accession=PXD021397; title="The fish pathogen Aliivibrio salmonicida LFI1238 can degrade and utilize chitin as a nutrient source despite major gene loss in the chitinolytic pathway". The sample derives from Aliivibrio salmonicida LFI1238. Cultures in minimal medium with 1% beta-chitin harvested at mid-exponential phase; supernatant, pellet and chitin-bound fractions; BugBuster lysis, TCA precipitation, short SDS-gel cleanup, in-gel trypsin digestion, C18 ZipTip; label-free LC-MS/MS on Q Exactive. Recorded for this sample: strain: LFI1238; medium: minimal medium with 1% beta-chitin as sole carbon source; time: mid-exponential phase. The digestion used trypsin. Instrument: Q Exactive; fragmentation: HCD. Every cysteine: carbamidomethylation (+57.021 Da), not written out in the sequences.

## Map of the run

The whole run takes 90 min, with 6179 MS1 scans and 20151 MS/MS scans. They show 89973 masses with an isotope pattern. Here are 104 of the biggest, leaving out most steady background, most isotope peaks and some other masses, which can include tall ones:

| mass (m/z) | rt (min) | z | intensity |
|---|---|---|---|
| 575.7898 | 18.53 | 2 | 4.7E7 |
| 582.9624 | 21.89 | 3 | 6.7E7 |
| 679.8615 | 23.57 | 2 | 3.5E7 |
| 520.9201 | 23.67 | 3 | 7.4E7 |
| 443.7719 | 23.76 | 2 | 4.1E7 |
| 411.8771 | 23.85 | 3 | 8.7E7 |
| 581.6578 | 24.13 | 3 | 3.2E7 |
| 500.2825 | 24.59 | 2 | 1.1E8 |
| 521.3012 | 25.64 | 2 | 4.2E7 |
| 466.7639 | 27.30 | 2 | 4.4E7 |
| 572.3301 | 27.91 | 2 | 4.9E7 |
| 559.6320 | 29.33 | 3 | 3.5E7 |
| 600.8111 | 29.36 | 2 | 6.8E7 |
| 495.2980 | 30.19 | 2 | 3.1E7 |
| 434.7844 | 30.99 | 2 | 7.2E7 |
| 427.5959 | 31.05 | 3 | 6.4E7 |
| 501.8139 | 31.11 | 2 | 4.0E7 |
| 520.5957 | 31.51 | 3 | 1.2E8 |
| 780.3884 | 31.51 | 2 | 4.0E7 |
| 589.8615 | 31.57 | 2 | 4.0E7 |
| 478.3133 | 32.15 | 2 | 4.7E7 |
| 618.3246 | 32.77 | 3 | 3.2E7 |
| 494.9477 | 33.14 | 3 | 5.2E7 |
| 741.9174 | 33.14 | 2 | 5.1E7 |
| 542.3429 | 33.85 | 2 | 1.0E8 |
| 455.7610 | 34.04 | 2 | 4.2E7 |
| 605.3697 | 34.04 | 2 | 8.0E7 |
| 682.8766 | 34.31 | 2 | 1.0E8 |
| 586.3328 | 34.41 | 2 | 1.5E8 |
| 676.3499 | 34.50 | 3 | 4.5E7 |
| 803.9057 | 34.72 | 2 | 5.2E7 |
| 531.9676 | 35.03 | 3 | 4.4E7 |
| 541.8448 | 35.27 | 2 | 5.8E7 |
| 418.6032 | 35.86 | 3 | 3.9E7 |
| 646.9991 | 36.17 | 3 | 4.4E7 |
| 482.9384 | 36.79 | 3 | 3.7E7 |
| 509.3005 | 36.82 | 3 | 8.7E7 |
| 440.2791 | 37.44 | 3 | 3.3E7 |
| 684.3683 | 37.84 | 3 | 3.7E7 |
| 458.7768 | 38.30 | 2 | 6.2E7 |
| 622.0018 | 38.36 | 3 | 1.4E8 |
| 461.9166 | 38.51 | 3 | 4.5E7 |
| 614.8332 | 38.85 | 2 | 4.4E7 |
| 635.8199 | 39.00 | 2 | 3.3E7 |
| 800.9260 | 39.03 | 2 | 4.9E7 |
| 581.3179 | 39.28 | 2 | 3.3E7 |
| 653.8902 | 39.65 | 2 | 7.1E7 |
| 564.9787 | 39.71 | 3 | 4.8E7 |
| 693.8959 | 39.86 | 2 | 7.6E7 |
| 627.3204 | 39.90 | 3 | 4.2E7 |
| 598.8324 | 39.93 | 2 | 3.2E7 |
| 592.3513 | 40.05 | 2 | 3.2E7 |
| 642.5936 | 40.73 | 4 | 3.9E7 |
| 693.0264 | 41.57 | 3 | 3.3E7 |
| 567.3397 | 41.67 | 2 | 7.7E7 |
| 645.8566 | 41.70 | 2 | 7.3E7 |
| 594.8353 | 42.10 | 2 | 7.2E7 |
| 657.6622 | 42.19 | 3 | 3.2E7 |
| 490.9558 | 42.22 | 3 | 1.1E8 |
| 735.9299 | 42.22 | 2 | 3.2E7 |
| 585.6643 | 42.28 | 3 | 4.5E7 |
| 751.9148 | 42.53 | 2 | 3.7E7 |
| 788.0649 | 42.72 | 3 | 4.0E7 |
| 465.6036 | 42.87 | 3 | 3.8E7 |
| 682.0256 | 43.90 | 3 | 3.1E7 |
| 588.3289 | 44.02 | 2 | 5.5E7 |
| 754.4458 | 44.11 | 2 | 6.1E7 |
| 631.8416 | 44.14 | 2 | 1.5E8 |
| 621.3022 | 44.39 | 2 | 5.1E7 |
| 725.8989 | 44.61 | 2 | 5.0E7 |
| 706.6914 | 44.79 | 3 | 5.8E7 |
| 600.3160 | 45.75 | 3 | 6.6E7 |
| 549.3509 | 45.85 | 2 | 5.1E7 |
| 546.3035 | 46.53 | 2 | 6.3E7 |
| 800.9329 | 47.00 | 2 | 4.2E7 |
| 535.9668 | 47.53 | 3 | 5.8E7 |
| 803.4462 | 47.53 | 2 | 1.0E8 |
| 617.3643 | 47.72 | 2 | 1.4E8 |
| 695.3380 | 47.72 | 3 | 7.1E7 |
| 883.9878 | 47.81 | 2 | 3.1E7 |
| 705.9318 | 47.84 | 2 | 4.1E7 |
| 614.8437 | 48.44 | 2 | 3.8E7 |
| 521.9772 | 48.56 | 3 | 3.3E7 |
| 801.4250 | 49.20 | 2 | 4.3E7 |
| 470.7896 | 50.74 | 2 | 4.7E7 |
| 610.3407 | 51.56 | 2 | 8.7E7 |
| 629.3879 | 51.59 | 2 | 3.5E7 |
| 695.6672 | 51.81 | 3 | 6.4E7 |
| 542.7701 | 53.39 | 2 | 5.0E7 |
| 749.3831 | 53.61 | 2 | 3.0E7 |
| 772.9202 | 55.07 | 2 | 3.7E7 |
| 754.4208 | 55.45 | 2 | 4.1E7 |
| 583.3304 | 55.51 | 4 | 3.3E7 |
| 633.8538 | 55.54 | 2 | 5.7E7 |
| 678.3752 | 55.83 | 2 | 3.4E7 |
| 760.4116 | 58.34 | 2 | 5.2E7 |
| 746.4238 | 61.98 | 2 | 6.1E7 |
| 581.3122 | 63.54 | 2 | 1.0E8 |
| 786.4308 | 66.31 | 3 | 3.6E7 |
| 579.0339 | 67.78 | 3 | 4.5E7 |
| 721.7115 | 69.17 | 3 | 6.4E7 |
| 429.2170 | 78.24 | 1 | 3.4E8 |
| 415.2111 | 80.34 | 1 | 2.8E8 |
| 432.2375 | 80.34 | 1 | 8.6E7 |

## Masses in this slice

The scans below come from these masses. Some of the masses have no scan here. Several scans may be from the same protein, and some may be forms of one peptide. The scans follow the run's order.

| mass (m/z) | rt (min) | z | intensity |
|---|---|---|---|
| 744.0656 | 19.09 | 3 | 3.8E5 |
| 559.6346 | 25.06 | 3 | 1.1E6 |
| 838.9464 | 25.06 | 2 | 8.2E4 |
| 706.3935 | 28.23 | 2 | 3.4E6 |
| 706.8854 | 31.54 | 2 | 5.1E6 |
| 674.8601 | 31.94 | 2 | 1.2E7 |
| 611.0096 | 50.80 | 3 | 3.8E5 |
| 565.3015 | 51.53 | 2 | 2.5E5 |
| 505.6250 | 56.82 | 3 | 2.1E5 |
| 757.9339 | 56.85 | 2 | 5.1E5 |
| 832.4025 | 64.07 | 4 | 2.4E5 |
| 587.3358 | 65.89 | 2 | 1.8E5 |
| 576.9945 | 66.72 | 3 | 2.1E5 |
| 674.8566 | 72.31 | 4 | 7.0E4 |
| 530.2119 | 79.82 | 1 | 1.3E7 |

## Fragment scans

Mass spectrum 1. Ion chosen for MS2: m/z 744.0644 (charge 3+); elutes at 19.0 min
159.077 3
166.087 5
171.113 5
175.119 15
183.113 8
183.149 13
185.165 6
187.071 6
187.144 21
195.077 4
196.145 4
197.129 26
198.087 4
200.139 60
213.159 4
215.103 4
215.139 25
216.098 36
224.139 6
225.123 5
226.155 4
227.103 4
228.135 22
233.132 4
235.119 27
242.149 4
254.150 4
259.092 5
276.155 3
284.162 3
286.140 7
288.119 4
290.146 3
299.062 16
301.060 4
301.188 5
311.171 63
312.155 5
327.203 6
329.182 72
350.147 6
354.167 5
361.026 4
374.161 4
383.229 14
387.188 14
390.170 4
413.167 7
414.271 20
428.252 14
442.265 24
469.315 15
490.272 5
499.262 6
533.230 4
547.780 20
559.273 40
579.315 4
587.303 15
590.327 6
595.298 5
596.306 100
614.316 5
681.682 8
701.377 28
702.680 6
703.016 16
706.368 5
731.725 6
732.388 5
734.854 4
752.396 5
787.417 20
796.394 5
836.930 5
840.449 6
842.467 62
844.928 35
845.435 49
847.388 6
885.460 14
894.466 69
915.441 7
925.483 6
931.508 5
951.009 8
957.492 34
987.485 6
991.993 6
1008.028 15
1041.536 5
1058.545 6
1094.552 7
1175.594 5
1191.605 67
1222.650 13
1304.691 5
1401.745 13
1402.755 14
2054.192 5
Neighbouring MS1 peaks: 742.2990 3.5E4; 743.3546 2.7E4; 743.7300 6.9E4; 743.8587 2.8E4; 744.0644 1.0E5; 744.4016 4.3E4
Best hit: unidentified

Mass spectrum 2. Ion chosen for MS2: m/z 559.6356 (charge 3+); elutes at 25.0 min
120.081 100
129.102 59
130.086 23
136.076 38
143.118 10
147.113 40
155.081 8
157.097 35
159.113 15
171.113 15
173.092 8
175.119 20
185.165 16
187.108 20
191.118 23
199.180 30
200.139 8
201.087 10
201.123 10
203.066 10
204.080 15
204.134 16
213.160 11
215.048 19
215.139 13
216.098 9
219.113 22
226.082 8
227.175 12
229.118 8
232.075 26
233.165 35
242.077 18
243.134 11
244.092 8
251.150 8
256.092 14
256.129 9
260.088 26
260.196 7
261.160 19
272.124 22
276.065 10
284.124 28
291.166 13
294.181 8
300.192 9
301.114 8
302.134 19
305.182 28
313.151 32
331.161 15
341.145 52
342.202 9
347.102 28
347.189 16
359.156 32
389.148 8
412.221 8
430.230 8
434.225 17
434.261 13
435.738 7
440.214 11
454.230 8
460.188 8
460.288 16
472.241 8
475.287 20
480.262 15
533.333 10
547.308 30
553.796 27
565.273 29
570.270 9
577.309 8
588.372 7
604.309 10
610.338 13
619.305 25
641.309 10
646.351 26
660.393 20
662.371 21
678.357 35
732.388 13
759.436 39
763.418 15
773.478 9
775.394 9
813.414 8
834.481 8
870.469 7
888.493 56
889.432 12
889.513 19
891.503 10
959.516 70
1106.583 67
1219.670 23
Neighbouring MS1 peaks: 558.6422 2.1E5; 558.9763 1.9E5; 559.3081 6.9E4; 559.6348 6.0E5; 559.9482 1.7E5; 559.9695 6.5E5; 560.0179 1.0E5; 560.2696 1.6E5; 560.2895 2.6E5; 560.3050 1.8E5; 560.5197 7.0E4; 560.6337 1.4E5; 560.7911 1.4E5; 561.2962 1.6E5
Best hit: VGDSVIFAEGNIKAEK
Certainty: confident
Peak identities: Imm-F 120.081 | a2 129.102 | y1-NH3 130.086 | y1 147.113 | b2 157.097 | int(GDS-H2O) 242.077 | int(GDS) 260.088 | b3 272.124 | int(DSV-H2O) 284.124 | int(SVI) 300.192 | int(EGN) 301.114 | int(DSV) 302.134 | a4 331.161 | b4-H2O 341.145 | y3 347.189 | b4 359.156 | y8-H2O(2+) 435.738 | b5-H2O 440.214 | y4 475.287 | y9(2+) 480.262 | y10(2+) 553.796 | y5 588.372 | y11(2+) 610.338 | y7 759.436 | y8-H2O 870.469 | y9 959.516 | y10 1106.583 | y11 1219.670
Likely interfering peptide: HLNAEIINEGEIATR, charge 3, m/z 560.63; its peaks: y1 175.119 | b2 251.150 | y4 460.288 | b5 565.273 | y6 646.351 | b6 678.357 | y7 775.394 | y8 889.432

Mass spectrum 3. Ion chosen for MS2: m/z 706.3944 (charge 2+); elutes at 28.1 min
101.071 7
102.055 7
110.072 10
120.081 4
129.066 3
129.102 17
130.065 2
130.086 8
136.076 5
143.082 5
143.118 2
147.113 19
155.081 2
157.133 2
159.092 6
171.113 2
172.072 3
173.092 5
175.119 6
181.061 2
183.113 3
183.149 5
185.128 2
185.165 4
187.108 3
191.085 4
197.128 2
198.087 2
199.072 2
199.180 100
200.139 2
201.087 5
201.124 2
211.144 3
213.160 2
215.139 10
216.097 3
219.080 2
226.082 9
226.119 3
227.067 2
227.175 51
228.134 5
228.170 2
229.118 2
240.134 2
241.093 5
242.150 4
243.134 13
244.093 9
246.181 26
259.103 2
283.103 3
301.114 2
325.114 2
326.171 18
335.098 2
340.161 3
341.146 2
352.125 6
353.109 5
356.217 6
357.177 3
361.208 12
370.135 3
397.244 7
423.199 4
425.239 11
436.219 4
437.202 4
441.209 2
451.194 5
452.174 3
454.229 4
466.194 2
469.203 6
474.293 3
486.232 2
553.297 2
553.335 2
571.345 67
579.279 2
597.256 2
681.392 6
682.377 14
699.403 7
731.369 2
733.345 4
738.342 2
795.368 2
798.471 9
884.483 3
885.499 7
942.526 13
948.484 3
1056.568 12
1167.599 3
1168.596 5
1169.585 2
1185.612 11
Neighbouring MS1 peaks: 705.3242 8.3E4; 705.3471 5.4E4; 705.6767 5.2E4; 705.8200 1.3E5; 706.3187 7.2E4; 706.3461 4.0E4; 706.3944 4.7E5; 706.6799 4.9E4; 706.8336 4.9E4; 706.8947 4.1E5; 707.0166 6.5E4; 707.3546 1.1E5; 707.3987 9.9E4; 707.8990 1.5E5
Best hit: ILENGSVQPLDVK
Certainty: confident
Peak identities: Imm-Q 101.071 | Imm-E 102.055 | y1-H2O 129.102 | y1-NH3 130.086 | y1 147.113 | int(NG) 172.072 | int(PL-CO) 183.149 | int(SV) 187.108 | a2 199.180 | int(VQ-CO) 200.139 | int(LD-CO) 201.124 | int(PL) 211.144 | int(LE-CO) 215.139 | int(EN-CO) 216.097 | int(EN-H2O) 226.082 | int(QP) 226.119 | b2 227.175 | int(VQ) 228.134 | y2-H2O 228.170 | int(LD) 229.118 | int(NGS-H2O) 241.093 | int(LE) 243.134 | int(EN) 244.093 | y2 246.181 | int(NGS) 259.103 | int(ENG-H2O) 283.103 | int(ENG) 301.114 | int(PLD) 326.171 | b3 356.217 | int(LEN) 357.177 | y3 361.208 | int(PLDV) 425.239 | int(QPLD) 454.229 | y4 474.293 | y5-H2O 553.335 | y5 571.345 | y6-H2O 681.392 | y6-NH3 682.377 | y6 699.403 | y7 798.471 | y8 885.499 | y9 942.526 | y10 1056.568 | y11-H2O 1167.599 | y11 1185.612

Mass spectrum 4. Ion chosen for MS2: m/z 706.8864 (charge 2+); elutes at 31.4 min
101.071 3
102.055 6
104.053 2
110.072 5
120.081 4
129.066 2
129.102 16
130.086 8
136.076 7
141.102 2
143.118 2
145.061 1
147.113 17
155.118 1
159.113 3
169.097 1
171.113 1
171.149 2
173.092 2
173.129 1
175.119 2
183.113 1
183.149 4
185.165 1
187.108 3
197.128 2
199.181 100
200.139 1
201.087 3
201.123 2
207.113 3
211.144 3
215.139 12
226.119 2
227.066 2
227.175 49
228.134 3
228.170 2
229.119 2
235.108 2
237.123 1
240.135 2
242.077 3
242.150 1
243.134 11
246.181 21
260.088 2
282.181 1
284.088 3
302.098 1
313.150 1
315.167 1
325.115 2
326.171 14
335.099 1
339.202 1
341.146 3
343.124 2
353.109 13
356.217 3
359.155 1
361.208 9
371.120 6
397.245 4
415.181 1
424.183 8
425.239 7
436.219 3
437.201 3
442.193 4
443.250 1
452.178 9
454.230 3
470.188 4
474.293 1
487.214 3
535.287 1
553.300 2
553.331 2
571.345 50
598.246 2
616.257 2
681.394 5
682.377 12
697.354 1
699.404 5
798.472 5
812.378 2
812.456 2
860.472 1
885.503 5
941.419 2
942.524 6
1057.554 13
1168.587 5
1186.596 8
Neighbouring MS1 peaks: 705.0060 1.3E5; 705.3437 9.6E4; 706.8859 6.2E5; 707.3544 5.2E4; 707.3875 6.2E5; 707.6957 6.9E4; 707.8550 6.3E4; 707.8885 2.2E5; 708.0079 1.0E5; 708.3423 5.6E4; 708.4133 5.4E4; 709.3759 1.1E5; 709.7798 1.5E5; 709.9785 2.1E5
Relative to scan 3, the neutral mass is about 0.98 Da heavier. Recurring here: scan 3's y2, y3, y4, y5, y6, y7, y8 and y9. Shifted by that mass: scan 3's y10 to 1057.554, y11 to 1186.596.
Best hit: ILEN[+0.9840]GSVQPLDVK
Certainty: confident
Peak identities: Imm-Q 101.071 | Imm-E 102.055 | y1-H2O 129.102 | y1-NH3 130.086 | int(GS) 145.061 | y1 147.113 | int(SV-CO) 159.113 | int(SV-H2O) 169.097 | int(PL-CO) 183.149 | int(SV) 187.108 | a2 199.181 | int(VQ-CO) 200.139 | int(LD-CO) 201.123 | int(PL) 211.144 | int(LE-CO) 215.139 | int(QP) 226.119 | b2 227.175 | int(VQ) 228.134 | y2-H2O 228.170 | int(LD) 229.119 | int(N[+0.9840]GS-H2O) 242.077 | int(LE) 243.134 | y2 246.181 | int(N[+0.9840]GS) 260.088 | int(EN[+0.9840]G-H2O) 284.088 | int(EN[+0.9840]G) 302.098 | int(SVQ) 315.167 | int(PLD) 326.171 | int(QPL) 339.202 | b3 356.217 | int(N[+0.9840]GSV) 359.155 | y3 361.208 | int(LEN[+0.9840]G) 415.181 | int(PLDV) 425.239 | int(QPLD) 454.230 | y4 474.293 | y5-H2O 553.331 | y5 571.345 | y6-H2O 681.394 | y6-NH3 682.377 | y6 699.404 | y7 798.472 | y8 885.503 | y9 942.524 | y10 1057.554 | y11-H2O 1168.587 | y11 1186.596

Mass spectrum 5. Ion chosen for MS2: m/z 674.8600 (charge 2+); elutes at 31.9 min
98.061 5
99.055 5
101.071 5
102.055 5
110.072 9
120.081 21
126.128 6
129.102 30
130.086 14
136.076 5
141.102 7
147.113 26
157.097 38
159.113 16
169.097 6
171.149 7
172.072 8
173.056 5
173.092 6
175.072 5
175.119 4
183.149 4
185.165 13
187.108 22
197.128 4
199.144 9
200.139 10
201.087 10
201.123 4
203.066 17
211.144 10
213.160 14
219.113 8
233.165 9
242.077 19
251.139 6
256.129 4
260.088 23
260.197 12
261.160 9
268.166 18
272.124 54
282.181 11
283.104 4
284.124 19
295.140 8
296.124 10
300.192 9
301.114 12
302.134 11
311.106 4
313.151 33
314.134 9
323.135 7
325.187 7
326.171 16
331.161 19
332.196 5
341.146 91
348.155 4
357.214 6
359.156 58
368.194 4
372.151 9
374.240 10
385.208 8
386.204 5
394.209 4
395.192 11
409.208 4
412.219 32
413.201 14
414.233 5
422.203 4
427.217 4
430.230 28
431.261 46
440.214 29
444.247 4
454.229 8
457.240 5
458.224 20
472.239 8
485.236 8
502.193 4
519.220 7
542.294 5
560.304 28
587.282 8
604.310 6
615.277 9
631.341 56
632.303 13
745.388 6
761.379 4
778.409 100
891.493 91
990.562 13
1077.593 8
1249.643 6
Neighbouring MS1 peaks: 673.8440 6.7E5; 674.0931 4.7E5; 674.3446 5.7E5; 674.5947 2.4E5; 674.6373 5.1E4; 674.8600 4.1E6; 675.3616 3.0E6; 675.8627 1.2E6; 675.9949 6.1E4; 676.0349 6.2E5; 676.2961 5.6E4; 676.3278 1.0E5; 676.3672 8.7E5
Relative to scan 2, this peptide measures about 328.18 Da lighter. Shared peaks include that scan's b2, b3, b4 and y1. Moved by the same mass: scan 2's y5 to 260.197 (y2 here), y7 to 431.261 (y4 here), y9 to 631.341 (y6 here), y10 to 778.409 (y7 here), y11 to 891.493 (y8 here).
Best hit: VGDSVIFAEGNIK
Certainty: confident
Peak identities: Imm-E 102.055 | Imm-F 120.081 | a2 129.102 | y1-NH3 130.086 | y1 147.113 | b2 157.097 | int(SV-CO) 159.113 | int(SV-H2O) 169.097 | int(GN) 172.072 | int(GD) 173.056 | int(AE-CO) 173.092 | int(DS-CO) 175.072 | int(VI-CO) 185.165 | int(SV) 187.108 | int(AE) 201.087 | int(DS) 203.066 | int(VI) 213.160 | int(FA) 219.113 | int(IF-CO) 233.165 | int(GDS-H2O) 242.077 | int(GDS) 260.088 | y2 260.197 | int(IF) 261.160 | b3 272.124 | int(SVI-H2O) 282.181 | int(EGN-H2O) 283.104 | int(DSV-H2O) 284.124 | int(SVI) 300.192 | int(EGN) 301.114 | int(DSV) 302.134 | a4 331.161 | int(IFA) 332.196 | b4-H2O 341.146 | int(FAE) 348.155 | y3-NH3 357.214 | b4 359.156 | int(AEGN) 372.151 | y3 374.240 | y4-NH3 414.233 | a5 430.230 | y4 431.261 | b5-H2O 440.214 | b5 458.224 | y5-H2O 542.294 | y5 560.304 | y6 631.341 | y7-NH3 761.379 | y7 778.409 | y8 891.493 | y9 990.562 | y10 1077.593 | y12 1249.643

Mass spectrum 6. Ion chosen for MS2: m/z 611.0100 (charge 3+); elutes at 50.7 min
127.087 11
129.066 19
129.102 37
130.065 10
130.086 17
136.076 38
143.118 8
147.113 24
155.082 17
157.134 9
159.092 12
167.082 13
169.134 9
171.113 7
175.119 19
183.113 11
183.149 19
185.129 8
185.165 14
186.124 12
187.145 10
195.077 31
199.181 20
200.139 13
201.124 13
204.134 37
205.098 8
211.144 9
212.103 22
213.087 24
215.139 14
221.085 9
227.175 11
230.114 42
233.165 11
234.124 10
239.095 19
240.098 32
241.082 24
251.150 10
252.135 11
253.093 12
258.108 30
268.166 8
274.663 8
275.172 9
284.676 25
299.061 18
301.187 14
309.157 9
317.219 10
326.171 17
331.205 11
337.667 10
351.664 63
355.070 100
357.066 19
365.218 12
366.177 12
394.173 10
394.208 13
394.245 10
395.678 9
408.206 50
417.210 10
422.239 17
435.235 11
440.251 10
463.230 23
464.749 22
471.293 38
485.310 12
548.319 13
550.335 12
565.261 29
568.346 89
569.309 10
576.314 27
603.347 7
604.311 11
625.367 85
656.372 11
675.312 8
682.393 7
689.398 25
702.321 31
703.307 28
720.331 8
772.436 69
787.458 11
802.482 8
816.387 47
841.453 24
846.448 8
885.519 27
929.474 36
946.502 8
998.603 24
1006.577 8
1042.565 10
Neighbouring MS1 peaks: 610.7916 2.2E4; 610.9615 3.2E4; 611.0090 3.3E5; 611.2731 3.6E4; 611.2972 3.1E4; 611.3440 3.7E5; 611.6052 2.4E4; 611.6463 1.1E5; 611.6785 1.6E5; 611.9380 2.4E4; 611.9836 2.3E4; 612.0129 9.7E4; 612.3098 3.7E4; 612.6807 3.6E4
Best hit: QEPLDHLLIFGPPGLGK
Certainty: confident
Peak identities: int(GP-CO) 127.087 | y1-H2O 129.102 | y1-NH3 130.086 | int(GL-CO) 143.118 | y1 147.113 | int(GP) 155.082 | int(GL) 171.113 | int(PL-CO) 183.149 | y2-H2O 186.124 | int(LL-CO) 199.181 | y2 204.134 | int(FG) 205.098 | int(PL) 211.144 | int(LL) 227.175 | a2 230.114 | b2-H2O 240.098 | b2-NH3 241.082 | int(HL) 251.150 | int(GPP) 252.135 | int(DH) 253.093 | b2 258.108 | int(PGL) 268.166 | y6(2+) 284.676 | int(GPPG) 309.157 | y3 317.219 | int(PLD) 326.171 | b6-H2O(2+) 351.664 | int(PPGL) 365.218 | int(LDH) 366.177 | b7-H2O(2+) 408.206 | b7(2+) 417.210 | int(PPGLG) 422.239 | int(PLDH) 463.230 | b8-H2O(2+) 464.749 | y5 471.293 | b5-H2O 565.261 | y6 568.346 | int(PLDHL) 576.314 | y7 625.367 | y13(2+) 682.393 | int(PLDHLL) 689.398 | b6-H2O 702.321 | b6-NH3 703.307 | b6 720.331 | y8 772.436 | y15(2+) 787.458 | b7-NH3 816.387 | y9 885.519 | b8-NH3 929.474 | b8 946.502 | y10 998.603 | b9-NH3 1042.565

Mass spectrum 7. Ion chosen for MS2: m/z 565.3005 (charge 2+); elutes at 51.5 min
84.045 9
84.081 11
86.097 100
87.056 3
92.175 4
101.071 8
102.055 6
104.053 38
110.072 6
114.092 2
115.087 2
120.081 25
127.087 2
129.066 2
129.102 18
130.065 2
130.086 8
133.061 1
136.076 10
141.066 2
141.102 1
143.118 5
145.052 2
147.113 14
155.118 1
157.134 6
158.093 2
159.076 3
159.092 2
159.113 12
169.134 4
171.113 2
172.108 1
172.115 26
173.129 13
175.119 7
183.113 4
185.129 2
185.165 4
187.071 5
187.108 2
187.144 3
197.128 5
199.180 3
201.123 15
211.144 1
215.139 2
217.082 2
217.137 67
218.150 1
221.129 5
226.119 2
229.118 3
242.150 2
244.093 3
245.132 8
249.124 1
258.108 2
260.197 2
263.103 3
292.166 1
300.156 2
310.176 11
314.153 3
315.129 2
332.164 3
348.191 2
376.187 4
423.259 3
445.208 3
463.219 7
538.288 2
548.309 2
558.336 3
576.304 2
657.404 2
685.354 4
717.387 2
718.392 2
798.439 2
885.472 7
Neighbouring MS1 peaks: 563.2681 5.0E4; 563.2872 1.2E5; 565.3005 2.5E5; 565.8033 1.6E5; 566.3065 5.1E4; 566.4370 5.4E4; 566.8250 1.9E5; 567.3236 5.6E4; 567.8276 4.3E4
Best hit: MLSIFDIYK
Certainty: fairly confident
Peak identities: Imm-K-NH3 84.081 | Imm-L/I 86.097 | Imm-M 104.053 | Imm-F 120.081 | y1-H2O 129.102 | y1-NH3 130.086 | Imm-Y 136.076 | y1 147.113 | int(LS-CO) 173.129 | int(LS-H2O) 183.113 | int(LS) 201.123 | a2 217.137 | int(DI) 229.118 | b2 245.132 | int(FD) 263.103 | y2-H2O 292.166 | y2 310.176 | b3-H2O 314.153 | b3 332.164 | int(SIF) 348.191 | int(IFD) 376.187 | y3 423.259 | int(SIFD) 463.219 | y4 538.288 | y5 685.354 | y6 798.439 | y7 885.472

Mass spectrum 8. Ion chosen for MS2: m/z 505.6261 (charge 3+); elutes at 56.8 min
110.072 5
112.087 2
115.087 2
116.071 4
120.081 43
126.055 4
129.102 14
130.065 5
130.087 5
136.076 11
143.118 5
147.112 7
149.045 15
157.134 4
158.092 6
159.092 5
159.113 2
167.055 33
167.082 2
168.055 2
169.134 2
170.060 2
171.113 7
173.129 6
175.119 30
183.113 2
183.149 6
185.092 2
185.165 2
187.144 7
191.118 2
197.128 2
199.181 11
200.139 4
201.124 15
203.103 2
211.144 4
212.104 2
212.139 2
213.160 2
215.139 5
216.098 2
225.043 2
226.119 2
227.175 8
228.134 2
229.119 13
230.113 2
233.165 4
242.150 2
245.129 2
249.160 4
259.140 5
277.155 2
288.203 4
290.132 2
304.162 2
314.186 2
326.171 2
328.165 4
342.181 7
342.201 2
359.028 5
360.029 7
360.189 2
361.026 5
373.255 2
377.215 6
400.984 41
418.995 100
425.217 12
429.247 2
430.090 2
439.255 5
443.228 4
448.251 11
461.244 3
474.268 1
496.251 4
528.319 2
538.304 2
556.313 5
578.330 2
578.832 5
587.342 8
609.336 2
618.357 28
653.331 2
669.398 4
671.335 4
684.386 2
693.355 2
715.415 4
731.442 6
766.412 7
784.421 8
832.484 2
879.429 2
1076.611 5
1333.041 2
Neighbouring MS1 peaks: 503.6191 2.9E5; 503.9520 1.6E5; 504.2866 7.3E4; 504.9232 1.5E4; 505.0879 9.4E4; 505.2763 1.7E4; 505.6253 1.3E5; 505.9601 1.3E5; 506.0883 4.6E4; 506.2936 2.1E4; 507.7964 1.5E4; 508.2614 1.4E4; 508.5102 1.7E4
Best hit: IDLPPFTLIGATTR
Certainty: confident
Peak identities: Imm-R-NH3 112.087 | Imm-F 120.081 | y1-NH3 158.092 | y1 175.119 | a2 201.124 | int(GAT-H2O) 212.104 | b2 229.119 | int(GAT) 230.113 | int(IGA) 242.150 | y2-NH3 259.140 | int(DLP) 326.171 | int(PPF) 342.181 | b3 342.201 | y3-NH3 360.189 | y3 377.215 | b4 439.255 | int(PPFT) 443.228 | y4 448.251 | int(PPFTL) 556.313 | y11-H2O(2+) 578.330 | y6 618.357 | int(PPFTLI) 669.398 | y7 731.442 | b7-H2O 766.412 | b7 784.421 | y8 832.484 | y10 1076.611

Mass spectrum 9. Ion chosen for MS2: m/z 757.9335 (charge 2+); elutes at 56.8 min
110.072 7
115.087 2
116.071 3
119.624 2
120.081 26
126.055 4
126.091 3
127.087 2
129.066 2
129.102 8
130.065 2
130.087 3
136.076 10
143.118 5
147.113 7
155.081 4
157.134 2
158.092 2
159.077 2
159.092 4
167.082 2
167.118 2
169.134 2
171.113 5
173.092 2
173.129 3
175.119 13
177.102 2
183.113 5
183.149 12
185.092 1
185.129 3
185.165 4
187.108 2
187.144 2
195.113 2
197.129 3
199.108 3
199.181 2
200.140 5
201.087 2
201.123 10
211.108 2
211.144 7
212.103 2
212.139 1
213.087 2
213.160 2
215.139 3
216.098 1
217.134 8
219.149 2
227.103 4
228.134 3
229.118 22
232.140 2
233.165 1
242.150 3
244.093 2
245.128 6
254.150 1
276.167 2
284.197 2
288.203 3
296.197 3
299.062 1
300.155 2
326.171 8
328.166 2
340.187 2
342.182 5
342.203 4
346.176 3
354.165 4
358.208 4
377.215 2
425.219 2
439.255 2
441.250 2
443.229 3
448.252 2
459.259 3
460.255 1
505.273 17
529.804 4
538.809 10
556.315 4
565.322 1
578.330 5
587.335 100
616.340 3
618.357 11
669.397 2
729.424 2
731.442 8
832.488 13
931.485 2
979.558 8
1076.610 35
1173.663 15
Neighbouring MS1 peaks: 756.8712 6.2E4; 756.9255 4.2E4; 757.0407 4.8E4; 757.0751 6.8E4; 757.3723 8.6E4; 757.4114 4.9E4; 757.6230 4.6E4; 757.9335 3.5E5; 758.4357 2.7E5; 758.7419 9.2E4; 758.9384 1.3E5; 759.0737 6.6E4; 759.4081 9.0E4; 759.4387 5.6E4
The same neutral mass as scan 8, in a different charge state and at about the same time. Recurring here: that scan's b4, y1, y3, y4, y6, y7, y8 and y10.
Best hit: IDLPPFTLIGATTR
Certainty: confident
Peak identities: Imm-F 120.081 | int(GA) 129.066 | int(IG-CO) 143.118 | int(AT-H2O) 155.081 | y1-NH3 158.092 | int(PP-CO) 167.118 | int(IG) 171.113 | int(AT) 173.092 | y1 175.119 | int(LP-CO) 183.149 | int(TL-CO) 187.144 | int(PP) 195.113 | int(TL-H2O) 197.129 | a2 201.123 | b2-H2O 211.108 | int(LP) 211.144 | int(TL) 215.139 | int(PF-CO) 217.134 | b2 229.118 | int(IGA) 242.150 | int(PF) 245.128 | y2 276.167 | int(LIG) 284.197 | int(DLP) 326.171 | int(PFT-H2O) 328.166 | int(PPF) 342.182 | b3 342.203 | int(PFT) 346.176 | y3 377.215 | b4 439.255 | int(PPFT) 443.229 | y4 448.252 | int(PFTL) 459.259 | y5 505.273 | y10-H2O(2+) 529.804 | y10(2+) 538.809 | int(PPFTL) 556.315 | y11-H2O(2+) 578.330 | y11(2+) 587.335 | y6 618.357 | int(PPFTLI) 669.397 | y7 731.442 | y8 832.488 | y9 979.558 | y10 1076.610 | y11 1173.663

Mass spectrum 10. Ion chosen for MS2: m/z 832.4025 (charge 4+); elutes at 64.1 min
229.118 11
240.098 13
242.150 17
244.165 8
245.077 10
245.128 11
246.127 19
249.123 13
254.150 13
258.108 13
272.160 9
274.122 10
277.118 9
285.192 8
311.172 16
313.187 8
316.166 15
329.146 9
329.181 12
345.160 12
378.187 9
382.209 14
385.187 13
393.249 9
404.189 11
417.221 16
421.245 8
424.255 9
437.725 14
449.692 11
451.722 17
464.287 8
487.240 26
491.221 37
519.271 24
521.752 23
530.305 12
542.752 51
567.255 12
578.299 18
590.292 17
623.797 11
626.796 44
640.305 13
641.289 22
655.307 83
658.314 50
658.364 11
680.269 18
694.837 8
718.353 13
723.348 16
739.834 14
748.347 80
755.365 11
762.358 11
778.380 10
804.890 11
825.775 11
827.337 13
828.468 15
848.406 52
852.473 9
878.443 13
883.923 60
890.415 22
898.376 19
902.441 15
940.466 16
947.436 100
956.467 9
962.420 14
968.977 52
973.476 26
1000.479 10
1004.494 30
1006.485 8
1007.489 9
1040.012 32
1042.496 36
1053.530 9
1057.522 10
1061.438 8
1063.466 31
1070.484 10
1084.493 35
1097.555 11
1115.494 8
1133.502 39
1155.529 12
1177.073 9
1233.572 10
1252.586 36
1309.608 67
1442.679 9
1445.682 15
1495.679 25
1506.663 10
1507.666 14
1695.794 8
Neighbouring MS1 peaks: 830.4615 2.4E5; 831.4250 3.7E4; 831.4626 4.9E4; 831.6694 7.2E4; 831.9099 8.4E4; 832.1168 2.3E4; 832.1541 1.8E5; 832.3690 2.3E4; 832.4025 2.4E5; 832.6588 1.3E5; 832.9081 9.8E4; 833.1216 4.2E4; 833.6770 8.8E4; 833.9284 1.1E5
Best hit: no confident match

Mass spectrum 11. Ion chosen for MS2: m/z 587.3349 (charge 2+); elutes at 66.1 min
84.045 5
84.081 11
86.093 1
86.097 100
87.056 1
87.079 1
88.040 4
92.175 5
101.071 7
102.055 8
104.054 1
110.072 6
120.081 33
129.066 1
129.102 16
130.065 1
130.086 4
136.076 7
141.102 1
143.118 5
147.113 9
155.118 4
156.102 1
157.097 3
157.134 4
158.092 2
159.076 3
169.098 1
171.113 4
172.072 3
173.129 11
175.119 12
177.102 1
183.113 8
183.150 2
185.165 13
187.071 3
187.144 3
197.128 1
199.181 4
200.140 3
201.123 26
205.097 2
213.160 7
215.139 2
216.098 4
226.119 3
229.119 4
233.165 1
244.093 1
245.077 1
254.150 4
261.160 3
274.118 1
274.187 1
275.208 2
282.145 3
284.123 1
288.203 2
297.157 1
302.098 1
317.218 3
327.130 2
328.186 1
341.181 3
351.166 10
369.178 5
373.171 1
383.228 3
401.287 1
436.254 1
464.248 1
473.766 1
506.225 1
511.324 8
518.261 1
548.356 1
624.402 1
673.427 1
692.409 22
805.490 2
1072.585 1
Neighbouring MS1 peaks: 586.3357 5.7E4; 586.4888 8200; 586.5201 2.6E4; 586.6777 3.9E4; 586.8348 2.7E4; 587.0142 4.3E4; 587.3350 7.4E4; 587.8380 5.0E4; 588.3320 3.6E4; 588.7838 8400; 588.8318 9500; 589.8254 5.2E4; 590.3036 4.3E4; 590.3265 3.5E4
Best hit: [-17.0265]-QGLSLGSFILR
Certainty: confident
Peak identities: a1 84.045 | Imm-L/I 86.097 | Imm-Q 101.071 | Imm-F 120.081 | int(GL-CO) 143.118 | y1-NH3 158.092 | int(GL) 171.113 | int(LS-CO) 173.129 | y1 175.119 | int(LS-H2O) 183.113 | int(LS) 201.123 | int(FI-CO) 233.165 | a3 254.150 | int(FI) 261.160 | b3 282.145 | y2 288.203 | a4 341.181 | b4-H2O 351.166 | b4 369.178 | y3 401.287 | b5-H2O 464.248 | y4 548.356 | y6 692.409 | y7 805.490

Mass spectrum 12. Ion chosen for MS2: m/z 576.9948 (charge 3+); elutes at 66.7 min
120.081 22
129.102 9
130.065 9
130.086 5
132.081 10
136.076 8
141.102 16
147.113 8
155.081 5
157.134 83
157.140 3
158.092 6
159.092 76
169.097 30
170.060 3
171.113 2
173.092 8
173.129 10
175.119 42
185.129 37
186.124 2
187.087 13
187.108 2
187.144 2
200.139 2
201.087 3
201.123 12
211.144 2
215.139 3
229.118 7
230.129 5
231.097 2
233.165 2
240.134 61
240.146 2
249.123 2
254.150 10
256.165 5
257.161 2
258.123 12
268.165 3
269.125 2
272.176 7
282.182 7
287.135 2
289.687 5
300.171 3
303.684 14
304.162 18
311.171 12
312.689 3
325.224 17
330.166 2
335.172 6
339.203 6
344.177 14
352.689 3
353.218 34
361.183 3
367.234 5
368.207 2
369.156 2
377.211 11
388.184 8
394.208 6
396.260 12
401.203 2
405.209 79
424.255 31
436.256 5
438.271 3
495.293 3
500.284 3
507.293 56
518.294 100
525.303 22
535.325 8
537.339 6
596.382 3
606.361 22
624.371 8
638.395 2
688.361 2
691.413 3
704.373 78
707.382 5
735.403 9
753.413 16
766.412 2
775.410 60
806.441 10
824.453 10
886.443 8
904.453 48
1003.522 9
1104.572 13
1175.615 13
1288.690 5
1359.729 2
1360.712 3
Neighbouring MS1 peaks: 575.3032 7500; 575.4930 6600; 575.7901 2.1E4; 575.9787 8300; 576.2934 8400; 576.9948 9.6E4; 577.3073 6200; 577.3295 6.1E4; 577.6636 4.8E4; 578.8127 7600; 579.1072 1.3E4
Best hit: unassigned

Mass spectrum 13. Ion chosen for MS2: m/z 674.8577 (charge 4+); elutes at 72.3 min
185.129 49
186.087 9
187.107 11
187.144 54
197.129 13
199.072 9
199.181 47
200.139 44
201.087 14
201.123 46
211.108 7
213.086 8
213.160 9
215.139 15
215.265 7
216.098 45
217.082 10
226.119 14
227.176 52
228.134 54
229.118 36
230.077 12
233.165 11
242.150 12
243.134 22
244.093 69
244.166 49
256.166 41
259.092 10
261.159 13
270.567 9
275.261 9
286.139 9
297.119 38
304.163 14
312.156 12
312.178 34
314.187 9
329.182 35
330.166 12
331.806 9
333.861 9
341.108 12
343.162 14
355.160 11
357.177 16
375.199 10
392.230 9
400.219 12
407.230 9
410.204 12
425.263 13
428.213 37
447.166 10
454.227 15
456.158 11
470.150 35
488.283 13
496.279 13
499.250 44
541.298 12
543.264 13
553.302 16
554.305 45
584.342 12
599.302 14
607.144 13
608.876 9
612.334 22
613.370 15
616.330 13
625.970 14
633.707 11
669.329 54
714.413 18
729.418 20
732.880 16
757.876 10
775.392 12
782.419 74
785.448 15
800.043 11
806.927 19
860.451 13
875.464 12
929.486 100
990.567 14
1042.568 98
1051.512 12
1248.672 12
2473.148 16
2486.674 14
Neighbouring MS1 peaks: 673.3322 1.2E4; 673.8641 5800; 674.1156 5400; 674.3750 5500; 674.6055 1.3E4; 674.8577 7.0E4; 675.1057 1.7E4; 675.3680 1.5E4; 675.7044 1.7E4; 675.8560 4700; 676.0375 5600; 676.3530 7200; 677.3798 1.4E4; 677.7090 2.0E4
Best hit: AGDLAALLTNLEENDILFIDEIHR picked at isotope +1
Certainty: fairly confident
Alternatives: AGDLAALLTNLEEN[+0.9840]DILFIDEIHR (doubtful)
Deamidation and a 13C precursor both add about 1 Da.
Peak identities (first sequence): a3 216.098 | b3 244.093 | int(LAA) 256.166 | int(GDL) 286.139 | y2 312.178 | a4 329.182 | int(NDI) 343.162 | b4 357.177 | a5 400.219 | b5-H2O 410.204 | y3 425.263 | b5 428.213 | b6 499.250 | y4 554.305 | a7 584.342 | b7 612.334 | y5 669.329 | y6 782.419 | y23(3+) 875.464 | y7 929.486 | y8 1042.568

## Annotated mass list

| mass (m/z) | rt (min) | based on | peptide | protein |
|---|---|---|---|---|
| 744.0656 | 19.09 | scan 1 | unknown | - |
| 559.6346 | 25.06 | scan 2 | VGDSVIFAEGNIKAEK | groES |
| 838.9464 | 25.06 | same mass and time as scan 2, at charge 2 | VGDSVIFAEGNIKAEK | groES |
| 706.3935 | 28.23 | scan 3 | ILENGSVQPLDVK | groES |
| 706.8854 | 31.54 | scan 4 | ILEN[+0.9840]GSVQPLDVK | groES |
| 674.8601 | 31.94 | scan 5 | VGDSVIFAEGNIK | groES |
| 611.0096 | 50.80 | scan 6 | QEPLDHLLIFGPPGLGK | ruvB |
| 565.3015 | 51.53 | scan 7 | MLSIFDIYK | sdaA |
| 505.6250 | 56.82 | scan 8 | IDLPPFTLIGATTR | ruvB |
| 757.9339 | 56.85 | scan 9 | IDLPPFTLIGATTR | ruvB |
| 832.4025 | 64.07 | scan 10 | unknown | - |
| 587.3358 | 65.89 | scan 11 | [-17.0265]-QGLSLGSFILR | sdaA |
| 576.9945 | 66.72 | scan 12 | unknown | - |
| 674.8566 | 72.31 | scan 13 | AGDLAALLTNLEENDILFIDEIHR picked at isotope +1 | ruvB |
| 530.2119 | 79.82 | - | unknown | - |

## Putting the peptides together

- Scans 2, 3, 4 and 5: 3 peptides of Co-chaperonin GroES (groES, B6ENX1). These scans cover residues 48-76 of its 95 residues.
- Scans 6, 8, 9 and 13: 3 peptides of Holliday junction branch migration complex subunit RuvB (ruvB, B6EGJ4). These scans cover residues 54-70, 96-119 and 152-165 of its 337 residues.
- Scans 7 and 11: 2 peptides of L-serine dehydratase (sdaA, B6EPW8). These scans cover residues 3-11 and 185-195 of its 458 residues.